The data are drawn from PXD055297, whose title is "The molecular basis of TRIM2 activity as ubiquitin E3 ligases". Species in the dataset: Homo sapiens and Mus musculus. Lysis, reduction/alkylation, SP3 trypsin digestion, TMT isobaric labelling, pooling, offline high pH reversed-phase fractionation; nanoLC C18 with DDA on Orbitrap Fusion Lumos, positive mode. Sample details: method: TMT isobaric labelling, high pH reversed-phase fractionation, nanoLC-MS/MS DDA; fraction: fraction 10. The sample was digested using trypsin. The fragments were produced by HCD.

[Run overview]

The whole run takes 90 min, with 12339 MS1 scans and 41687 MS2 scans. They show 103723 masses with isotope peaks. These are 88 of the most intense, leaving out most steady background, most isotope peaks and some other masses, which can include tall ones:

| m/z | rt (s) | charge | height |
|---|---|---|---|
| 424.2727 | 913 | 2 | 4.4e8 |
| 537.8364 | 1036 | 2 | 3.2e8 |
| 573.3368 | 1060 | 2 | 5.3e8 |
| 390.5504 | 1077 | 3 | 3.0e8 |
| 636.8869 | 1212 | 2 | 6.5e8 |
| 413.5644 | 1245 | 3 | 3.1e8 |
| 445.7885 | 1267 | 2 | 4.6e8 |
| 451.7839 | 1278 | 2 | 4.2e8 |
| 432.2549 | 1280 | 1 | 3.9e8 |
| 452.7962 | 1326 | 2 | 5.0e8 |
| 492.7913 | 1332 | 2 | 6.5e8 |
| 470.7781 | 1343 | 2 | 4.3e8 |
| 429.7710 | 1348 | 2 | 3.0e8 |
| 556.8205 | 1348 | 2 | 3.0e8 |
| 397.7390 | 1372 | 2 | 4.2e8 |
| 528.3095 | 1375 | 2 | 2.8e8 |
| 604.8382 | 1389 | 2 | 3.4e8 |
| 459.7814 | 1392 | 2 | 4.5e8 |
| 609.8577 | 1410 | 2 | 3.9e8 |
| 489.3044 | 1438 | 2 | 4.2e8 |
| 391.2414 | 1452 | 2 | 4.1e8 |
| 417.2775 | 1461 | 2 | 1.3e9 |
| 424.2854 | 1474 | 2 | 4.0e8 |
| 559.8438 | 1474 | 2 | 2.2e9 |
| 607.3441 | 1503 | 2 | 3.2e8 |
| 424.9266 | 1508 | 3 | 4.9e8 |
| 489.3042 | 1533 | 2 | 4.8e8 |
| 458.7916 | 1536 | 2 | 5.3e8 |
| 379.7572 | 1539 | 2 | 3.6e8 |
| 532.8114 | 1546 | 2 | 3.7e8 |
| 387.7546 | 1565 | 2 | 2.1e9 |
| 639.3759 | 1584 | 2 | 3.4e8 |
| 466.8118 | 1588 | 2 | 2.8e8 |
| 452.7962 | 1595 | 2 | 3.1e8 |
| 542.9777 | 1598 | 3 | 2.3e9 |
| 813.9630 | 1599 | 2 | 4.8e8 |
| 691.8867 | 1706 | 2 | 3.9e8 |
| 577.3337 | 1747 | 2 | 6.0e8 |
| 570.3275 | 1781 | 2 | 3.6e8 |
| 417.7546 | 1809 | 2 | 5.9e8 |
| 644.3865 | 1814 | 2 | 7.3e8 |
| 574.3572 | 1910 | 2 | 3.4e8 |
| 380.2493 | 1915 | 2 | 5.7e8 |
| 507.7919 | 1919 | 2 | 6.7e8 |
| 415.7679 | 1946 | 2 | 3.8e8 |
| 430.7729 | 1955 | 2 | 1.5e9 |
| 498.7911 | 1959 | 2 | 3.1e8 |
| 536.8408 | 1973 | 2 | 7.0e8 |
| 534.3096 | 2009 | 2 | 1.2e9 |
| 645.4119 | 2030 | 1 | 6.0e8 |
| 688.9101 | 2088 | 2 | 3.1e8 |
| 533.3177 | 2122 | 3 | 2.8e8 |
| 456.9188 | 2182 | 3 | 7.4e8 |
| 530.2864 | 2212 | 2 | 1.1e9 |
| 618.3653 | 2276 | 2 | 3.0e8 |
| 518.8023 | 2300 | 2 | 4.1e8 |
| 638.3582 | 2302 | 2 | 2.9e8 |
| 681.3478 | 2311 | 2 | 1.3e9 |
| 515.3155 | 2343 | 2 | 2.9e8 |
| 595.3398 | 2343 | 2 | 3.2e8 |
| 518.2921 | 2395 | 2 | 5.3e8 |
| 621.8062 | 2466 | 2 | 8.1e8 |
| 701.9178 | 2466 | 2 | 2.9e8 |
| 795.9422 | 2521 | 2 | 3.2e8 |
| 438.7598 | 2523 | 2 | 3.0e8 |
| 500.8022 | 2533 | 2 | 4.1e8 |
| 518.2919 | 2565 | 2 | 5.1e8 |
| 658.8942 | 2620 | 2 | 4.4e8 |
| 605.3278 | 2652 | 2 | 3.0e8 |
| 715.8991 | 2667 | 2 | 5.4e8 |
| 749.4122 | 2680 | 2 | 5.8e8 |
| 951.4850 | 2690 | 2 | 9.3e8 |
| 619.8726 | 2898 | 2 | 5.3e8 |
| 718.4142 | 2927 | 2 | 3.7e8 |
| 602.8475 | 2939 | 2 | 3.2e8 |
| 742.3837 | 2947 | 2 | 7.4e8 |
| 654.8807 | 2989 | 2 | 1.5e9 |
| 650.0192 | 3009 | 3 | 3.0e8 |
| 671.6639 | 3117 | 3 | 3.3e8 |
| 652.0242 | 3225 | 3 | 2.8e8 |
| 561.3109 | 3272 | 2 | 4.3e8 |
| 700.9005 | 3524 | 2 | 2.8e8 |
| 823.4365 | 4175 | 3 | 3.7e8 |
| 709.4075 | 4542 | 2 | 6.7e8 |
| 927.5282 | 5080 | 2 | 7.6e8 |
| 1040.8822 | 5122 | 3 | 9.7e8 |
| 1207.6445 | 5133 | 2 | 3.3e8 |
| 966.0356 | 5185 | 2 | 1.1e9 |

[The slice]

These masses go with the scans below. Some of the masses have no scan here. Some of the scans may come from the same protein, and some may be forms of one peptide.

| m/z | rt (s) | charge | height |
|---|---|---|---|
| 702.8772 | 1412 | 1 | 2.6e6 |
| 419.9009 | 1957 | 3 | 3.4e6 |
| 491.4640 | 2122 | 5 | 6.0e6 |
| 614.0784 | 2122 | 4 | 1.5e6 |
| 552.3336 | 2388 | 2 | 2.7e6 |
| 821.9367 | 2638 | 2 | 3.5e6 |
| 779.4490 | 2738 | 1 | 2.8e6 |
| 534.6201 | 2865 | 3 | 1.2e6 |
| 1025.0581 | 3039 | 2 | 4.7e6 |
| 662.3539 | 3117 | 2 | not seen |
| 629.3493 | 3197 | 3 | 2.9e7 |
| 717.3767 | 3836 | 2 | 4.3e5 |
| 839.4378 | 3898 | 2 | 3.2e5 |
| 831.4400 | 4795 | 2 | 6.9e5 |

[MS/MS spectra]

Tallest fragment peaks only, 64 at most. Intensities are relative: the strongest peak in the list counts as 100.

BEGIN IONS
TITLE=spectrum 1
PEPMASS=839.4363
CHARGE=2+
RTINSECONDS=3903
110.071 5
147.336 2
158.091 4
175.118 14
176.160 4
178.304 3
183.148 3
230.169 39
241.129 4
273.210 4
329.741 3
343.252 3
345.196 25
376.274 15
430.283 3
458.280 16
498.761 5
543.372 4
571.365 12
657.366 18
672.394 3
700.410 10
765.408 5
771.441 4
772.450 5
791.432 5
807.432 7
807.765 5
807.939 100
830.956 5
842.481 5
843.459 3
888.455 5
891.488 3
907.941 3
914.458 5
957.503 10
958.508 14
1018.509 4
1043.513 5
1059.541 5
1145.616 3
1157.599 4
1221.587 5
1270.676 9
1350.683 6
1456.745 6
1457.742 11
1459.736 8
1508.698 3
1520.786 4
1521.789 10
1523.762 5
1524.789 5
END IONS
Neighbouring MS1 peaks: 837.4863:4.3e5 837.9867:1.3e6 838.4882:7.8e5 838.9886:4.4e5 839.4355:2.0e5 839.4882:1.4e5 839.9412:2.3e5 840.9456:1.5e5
Candidate sequences:
1. (tmt)-DLIEAADTIGQM(ox)R, probability 99%
Protein: Conserved oligomeric Golgi complex subunit 1 (Cog1, Q9Z160)
Peaks accounted for:
mz,ion
230.169,intact tag
345.196,b1
657.366,y6-CH4SO
458.280,b2
175.118,y1
571.365,b3
957.503,b7
700.410,b4
807.432,precursor-CH4SO++
1043.513,y10-CH4SO
842.481,b6
158.091,y1-NH3
543.372,a3
771.441,b5
430.283,a2

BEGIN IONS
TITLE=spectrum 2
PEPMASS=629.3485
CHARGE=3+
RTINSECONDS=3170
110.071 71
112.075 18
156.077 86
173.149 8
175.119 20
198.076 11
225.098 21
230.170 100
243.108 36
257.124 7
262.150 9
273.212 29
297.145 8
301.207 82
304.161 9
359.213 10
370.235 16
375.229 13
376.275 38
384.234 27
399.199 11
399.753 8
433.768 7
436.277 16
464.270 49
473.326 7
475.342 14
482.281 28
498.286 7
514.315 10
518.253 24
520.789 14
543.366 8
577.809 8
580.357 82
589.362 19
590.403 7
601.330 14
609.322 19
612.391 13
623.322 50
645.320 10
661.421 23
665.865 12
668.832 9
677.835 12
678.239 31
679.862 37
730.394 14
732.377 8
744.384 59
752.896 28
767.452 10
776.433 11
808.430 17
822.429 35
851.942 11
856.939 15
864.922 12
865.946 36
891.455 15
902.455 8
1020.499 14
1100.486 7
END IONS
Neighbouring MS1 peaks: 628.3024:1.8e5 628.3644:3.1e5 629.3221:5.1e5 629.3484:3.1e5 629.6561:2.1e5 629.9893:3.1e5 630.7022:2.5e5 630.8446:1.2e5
Candidate sequences:
1. (tmt)-LSLSHVEDDGEVK(tmt), probability 99%
Protein: BEN domain-containing protein 5 (Bend5, Q8C6D4)
Peaks accounted for:
mz,ion
230.170,intact tag
110.071,imm(H)
376.275,y1
384.234,b5++
891.455,y6
475.342,y2
1020.499,y7
612.391,b4-H2O
375.229,b5-H2O++
776.433,y5
767.452,b5
543.366,b3
498.286,b7++
433.768,b6++

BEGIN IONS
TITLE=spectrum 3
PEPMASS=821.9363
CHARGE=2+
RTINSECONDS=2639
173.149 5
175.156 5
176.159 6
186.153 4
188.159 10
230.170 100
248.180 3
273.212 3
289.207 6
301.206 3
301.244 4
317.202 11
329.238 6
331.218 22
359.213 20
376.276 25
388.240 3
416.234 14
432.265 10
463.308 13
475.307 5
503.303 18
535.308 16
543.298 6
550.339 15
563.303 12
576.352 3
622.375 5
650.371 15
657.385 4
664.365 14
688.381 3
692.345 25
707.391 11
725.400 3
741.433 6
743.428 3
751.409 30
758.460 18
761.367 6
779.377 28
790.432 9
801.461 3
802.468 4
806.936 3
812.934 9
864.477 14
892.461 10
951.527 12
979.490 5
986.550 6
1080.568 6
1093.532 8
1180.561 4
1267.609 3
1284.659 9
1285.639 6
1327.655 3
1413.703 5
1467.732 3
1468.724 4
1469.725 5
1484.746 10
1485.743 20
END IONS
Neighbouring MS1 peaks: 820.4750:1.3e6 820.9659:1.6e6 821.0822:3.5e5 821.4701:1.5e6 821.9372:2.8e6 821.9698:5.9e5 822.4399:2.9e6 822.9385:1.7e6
Candidate sequences:
1. (tmt)-EGFESISNSSK(tmt), probability 99%
Protein: Conserved oligomeric Golgi complex subunit 1 (Cog1, Q9Z160)
Peaks accounted for:
mz,ion
230.170,intact tag
751.409,y5
779.377,b5
376.276,y1
692.345,b4
331.218,a1
359.213,b1
535.308,a3
550.339,y3
416.234,b2
463.308,y2
563.303,b3
951.527,y7
892.461,b6
1284.659,y10
812.934,precursor-H2O++
1093.532,b8
1080.568,y8
761.367,b5-H2O
979.490,b7
1180.561,b9
388.240,a2
1267.609,b10

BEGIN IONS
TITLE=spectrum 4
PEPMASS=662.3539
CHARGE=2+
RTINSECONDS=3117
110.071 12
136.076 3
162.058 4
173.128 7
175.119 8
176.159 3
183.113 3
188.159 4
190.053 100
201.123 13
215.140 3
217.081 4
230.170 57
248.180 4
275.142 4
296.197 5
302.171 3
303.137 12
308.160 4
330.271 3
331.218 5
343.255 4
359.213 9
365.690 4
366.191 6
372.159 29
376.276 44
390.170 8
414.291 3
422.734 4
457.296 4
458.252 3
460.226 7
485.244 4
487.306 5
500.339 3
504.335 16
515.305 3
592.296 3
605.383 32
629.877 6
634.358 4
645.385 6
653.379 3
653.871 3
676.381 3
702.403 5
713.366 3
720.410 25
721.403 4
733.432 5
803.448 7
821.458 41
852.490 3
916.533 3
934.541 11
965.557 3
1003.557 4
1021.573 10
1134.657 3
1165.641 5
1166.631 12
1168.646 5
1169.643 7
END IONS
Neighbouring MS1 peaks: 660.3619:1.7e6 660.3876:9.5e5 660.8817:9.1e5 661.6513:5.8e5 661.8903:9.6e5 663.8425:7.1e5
Candidate sequences:
1. (ac)-M(ox)ISLTDTQK(tmt), probability 99%
Protein: Vesicle transport protein GOT1B (Golt1b, Q9CR60)
Peaks accounted for:
mz,ion
190.053,b1
230.170,intact tag
376.276,y1
821.458,y5
605.383,y3
372.159,b3-H2O
720.410,y4
504.335,y2
201.123,internal IS
303.137,b2
934.541,y6
1021.573,y7
390.170,b3
173.128,internal IS-CO
803.448,y5-H2O
487.306,y2-NH3
702.403,y4-H2O
1003.557,y7-H2O
485.244,b4-H2O
217.081,internal TD
162.058,a1
275.142,a2
302.171,internal SLT
1134.657,y8
916.533,y6-H2O
183.113,internal IS-H2O
215.140,internal LT

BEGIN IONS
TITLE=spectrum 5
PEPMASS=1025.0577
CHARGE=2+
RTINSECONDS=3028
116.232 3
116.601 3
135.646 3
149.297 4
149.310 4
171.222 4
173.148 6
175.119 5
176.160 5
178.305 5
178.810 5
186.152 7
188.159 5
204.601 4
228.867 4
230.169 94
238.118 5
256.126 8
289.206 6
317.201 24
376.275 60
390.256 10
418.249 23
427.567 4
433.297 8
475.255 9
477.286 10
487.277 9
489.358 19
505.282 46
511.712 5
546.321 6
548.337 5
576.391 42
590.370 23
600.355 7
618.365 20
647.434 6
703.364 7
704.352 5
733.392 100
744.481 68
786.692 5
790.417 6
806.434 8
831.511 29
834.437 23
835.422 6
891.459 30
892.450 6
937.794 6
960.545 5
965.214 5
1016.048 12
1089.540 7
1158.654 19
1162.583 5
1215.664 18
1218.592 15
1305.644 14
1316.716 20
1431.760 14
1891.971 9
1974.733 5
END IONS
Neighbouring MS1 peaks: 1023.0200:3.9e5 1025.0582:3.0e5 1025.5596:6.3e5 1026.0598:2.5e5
Candidate sequences:
1. (tmt)-STSIDTGPTESPASLK(tmt), probability 99%
Protein: Intersectin-1 (Itsn1, Q9Z0R4)
Peaks accounted for:
mz,ion
733.392,b5
230.169,intact tag
744.481,y5
376.275,y1
505.282,b3
576.391,y3
891.459,b7
831.511,y6
317.201,b1
590.370,a4
418.249,b2
834.437,b6
618.365,b4
1316.716,y11
1158.654,y9
489.358,y2
1215.664,y10
1218.592,b10
1431.760,y12
1305.644,b11
1016.048,precursor-H2O++
477.286,a3
390.256,a2
600.355,b4-H2O
647.434,y4
289.206,a1
960.545,y7

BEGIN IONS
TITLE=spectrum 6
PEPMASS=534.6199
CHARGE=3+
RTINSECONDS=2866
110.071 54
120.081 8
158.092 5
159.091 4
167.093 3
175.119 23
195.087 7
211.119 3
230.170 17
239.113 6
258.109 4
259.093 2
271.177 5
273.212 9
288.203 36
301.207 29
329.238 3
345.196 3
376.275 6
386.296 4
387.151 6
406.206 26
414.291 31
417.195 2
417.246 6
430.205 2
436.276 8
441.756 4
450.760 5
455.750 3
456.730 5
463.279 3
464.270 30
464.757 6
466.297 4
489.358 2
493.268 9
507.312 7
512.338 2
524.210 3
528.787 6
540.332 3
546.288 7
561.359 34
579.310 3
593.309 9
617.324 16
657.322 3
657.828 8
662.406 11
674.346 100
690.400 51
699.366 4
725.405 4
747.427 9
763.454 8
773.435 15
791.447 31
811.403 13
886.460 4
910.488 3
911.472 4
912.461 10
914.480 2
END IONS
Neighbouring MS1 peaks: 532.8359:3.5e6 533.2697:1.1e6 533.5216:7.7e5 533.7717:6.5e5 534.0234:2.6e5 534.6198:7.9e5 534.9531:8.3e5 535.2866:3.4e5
Candidate sequences:
1. (tmt)-ALFETHGAEEIR, probability 99%
Protein: Conserved oligomeric Golgi complex subunit 1 (Cog1, Q9Z160)
Peaks accounted for:
mz,ion
674.346,y6
110.071,imm(H)
690.400,b4
288.203,y2
561.359,b3
414.291,b2
791.447,b5
301.207,b1
406.206,y7++
175.119,y1
230.170,intact tag
617.324,y5
773.435,b5-H2O
811.403,y7
662.406,a4
593.309,b9++
273.212,a1
493.268,b7++
657.828,b10++
120.081,imm(F)
763.454,a5
546.288,y4
195.087,internal HG
528.787,b8++
464.757,b6++
239.113,internal TH
417.246,y3
387.151,internal GAEE
456.730,y8++
158.092,y1-NH3
271.177,y2-NH3
386.296,a2
258.109,internal GAE
657.322,y6-NH3
455.750,b6-H2O++
211.119,internal TH-CO
167.093,internal HG-CO
259.093,internal EE

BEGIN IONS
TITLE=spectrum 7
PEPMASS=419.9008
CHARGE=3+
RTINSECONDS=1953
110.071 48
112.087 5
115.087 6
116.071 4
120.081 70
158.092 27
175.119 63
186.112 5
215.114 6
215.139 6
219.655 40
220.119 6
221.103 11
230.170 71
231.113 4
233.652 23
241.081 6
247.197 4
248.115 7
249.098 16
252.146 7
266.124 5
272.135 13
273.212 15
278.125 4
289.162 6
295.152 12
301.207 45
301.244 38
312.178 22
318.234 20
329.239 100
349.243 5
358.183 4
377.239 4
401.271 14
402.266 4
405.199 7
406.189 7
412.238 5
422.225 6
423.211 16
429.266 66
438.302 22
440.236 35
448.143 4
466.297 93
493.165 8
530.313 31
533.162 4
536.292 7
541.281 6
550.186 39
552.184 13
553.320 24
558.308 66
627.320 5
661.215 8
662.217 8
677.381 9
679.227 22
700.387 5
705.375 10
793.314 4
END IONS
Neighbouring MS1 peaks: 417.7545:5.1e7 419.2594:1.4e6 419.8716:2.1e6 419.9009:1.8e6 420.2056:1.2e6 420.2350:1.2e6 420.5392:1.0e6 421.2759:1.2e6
Candidate sequences:
1. (tmt)-AQEFLQHR, probability 99%
Protein: Actin-related protein 8 (Actr8, Q8R2S9)
Peaks accounted for:
mz,ion
230.170,intact tag
120.081,imm(F)
429.266,b2
558.308,b3
175.119,y1
110.071,imm(H)
301.207,b1
440.236,y3
530.313,a3
158.092,y1-NH3
553.320,y4
312.178,y2
423.211,y3-NH3
273.212,a1
401.271,a2
295.152,y2-NH3
705.375,b4
677.381,a4
536.292,y4-NH3
422.225,y3-H2O
541.281,b3-NH3
112.087,imm(R-NH3)
700.387,y5
266.124,internal QH
412.238,b2-NH3

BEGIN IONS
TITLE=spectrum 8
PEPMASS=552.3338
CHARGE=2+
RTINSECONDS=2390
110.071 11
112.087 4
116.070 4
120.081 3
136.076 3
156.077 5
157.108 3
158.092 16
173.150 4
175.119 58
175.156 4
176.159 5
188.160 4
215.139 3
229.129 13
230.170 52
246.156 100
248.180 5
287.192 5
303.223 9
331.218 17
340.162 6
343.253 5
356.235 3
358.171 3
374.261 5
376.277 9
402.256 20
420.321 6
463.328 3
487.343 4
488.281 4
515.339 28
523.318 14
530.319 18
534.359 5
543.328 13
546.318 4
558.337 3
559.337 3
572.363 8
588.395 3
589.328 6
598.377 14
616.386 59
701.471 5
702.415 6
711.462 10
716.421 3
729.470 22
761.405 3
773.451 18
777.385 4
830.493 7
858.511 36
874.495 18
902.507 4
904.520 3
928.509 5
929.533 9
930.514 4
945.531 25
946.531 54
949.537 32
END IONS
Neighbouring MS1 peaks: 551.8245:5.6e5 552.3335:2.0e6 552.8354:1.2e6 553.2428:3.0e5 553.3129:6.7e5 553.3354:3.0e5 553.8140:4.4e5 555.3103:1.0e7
Candidate sequences:
1. (tmt)-TALTIEAR, probability 99%
Protein: Janus kinase and microtubule interacting protein 2 (Jakmip2, D3YXK0)
Peaks accounted for:
mz,ion
246.156,y2
616.386,b4
175.119,y1
230.170,intact tag
858.511,b6
515.339,b3
729.470,b5
402.256,b2
773.451,y7
331.218,b1
158.092,y1-NH3
598.377,b4-H2O
543.328,precursor-H2O++
229.129,y2-NH3
711.462,b5-H2O
303.223,a1
702.415,y6
589.328,y5
701.471,a5
374.261,a2
112.087,imm(R-NH3)
488.281,y4
487.343,a3
215.139,internal LT
358.171,y3-NH3
588.395,a4
157.108,y1-H2O

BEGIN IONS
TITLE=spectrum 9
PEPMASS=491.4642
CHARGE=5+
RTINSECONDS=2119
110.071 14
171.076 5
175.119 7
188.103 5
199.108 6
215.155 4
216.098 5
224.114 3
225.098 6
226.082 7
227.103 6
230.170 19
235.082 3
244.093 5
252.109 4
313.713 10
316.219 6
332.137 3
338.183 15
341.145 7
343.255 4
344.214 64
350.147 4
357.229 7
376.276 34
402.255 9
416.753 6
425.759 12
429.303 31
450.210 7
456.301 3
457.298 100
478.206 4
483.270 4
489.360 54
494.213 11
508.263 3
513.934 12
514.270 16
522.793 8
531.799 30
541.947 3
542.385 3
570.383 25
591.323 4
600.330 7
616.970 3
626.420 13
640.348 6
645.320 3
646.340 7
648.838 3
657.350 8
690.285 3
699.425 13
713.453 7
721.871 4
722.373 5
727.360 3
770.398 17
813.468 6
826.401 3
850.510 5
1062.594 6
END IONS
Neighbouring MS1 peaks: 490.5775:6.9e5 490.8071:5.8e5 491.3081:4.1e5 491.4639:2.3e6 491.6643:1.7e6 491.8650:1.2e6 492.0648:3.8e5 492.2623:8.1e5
Candidate sequences:
1. (tmt)-NILENTPENHPDHSHLK(tmt), probability 99%
Protein: Intersectin-1 (Itsn1, Q9Z0R4)
Peaks accounted for:
mz,ion
457.298,b2
344.214,b1
489.360,y2
376.276,y1
429.303,a2
531.799,y7++
570.383,b3
230.170,intact tag
770.398,y11++
514.270,y11+++ isotope
338.183,internal SHL
110.071,imm(H)
699.425,b4
626.420,y3
513.934,y11+++
425.759,y5++
313.713,y3++
657.350,y9++
522.793,y7-H2O++
713.453,y4
600.330,y8++
357.229,y4++
226.082,internal EN-H2O
341.145,internal PEN
225.098,internal HS
813.468,b5
1062.594,y7
316.219,a1
199.108,internal TP
227.103,internal PE
416.753,y5-H2O++
722.373,y10++ isotope
188.103,internal NT-CO
850.510,y5
216.098,internal NT
244.093,internal EN
478.206,internal PENH
252.109,internal NH
591.323,y8-H2O++
483.270,y6++
721.871,y10++
350.147,internal HPD
690.285,internal PENHPD
648.838,y9-NH3++
224.114,internal NH-CO
542.385,a3

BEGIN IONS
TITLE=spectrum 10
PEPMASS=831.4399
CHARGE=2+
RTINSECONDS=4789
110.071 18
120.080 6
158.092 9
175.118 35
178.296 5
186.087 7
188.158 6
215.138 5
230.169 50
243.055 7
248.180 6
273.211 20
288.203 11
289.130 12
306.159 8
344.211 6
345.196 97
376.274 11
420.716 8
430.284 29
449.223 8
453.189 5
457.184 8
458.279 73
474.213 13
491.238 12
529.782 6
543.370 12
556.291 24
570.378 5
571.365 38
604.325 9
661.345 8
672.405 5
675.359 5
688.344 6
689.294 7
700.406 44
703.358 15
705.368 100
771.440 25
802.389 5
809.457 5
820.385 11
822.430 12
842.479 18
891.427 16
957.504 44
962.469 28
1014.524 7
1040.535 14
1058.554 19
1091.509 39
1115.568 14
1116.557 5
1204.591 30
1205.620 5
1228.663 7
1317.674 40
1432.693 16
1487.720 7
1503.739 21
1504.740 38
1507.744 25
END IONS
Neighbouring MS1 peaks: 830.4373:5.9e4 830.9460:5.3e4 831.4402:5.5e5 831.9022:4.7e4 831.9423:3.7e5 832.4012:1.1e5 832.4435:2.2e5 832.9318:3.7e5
Relative to scan 1, this peptide measures about 15.99 Da lighter. Shared peaks include that scan's b1, b2, b3, b4, b5, b6, b7 and y1.
Candidate sequences:
1. (tmt)-DLIEAADTIGQMR, probability 99%
Protein: Conserved oligomeric Golgi complex subunit 1 (Cog1, Q9Z160)
Peaks accounted for:
mz,ion
705.368,y6
345.196,b1
458.279,b2
230.169,intact tag
700.406,b4
957.504,b7
1317.674,y12
1091.509,y10
571.365,b3
175.118,y1
1204.591,y11
430.284,a2
962.469,y9
771.440,b5
1058.554,b8
842.479,b6
891.427,y8
1040.535,b8-H2O
474.213,y4-NH3
289.130,y2-NH3
822.430,precursor-H2O++
491.238,y4
543.370,a3
820.385,y7
158.092,y1-NH3
604.325,y5
306.159,y2
1228.663,b10
186.087,internal GQ
688.344,y6-NH3
802.389,y7-H2O
215.138,internal TI

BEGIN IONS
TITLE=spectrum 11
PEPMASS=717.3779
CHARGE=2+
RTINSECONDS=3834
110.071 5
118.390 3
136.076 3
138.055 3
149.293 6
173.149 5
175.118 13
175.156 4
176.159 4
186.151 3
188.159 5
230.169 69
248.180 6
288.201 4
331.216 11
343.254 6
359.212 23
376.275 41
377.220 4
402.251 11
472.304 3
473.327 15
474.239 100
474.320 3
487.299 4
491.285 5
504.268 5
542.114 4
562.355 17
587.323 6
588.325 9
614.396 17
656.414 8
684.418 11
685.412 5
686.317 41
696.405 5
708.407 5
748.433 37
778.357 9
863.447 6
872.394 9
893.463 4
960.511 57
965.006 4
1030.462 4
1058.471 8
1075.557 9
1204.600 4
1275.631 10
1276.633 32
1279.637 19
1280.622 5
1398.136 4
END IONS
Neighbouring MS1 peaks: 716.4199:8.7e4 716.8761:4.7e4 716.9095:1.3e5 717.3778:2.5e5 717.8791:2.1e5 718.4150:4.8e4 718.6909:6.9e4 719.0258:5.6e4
Candidate sequences:
1. (tmt)-EDPDWWK(tmt), probability 99%
Protein: Intersectin-1 (Itsn1, Q9Z0R4)
Peaks accounted for:
mz,ion
474.239,b2
230.169,intact tag
960.511,y5
686.317,b4
376.275,y1
748.433,y3
359.212,b1
562.355,y2
331.216,a1
872.394,b5
1058.471,b6

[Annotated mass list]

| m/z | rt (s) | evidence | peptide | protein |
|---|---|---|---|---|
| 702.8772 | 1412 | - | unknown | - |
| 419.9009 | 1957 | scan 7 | (tmt)-AQEFLQHR | Actr8 |
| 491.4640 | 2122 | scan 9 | (tmt)-NILENTPENHPDHSHLK(tmt) | Itsn1 |
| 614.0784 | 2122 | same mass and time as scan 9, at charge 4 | (tmt)-NILENTPENHPDHSHLK(tmt) | Itsn1 |
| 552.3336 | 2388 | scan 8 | (tmt)-TALTIEAR | Jakmip2 |
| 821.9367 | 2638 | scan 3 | (tmt)-EGFESISNSSK(tmt) | Cog1 |
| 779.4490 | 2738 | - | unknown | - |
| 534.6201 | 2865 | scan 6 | (tmt)-ALFETHGAEEIR | Cog1 |
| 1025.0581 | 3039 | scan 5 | (tmt)-STSIDTGPTESPASLK(tmt) | Itsn1 |
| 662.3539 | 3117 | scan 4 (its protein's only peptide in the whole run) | (ac)-M(ox)ISLTDTQK(tmt) | Golt1b (rests on one peptide) |
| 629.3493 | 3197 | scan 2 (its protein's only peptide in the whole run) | (tmt)-LSLSHVEDDGEVK(tmt) | Bend5 (rests on one peptide) |
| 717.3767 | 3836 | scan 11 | (tmt)-EDPDWWK(tmt) | Itsn1 |
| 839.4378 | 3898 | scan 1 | (tmt)-DLIEAADTIGQM(ox)R | Cog1 |
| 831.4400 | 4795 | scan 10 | (tmt)-DLIEAADTIGQMR | Cog1 |

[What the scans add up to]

- Scans 1, 3, 6 and 10: 3 peptides of Conserved oligomeric Golgi complex subunit 1 (Cog1, Q9Z160). These scans cover residues 20-31, 58-70 and 431-441 of its 980 residues.
- Scans 5, 9 and 11: 3 peptides of Intersectin-1 (Itsn1, Q9Z0R4). These scans cover residues 969-984, 1181-1187 and 1384-1400 of its 1714 residues.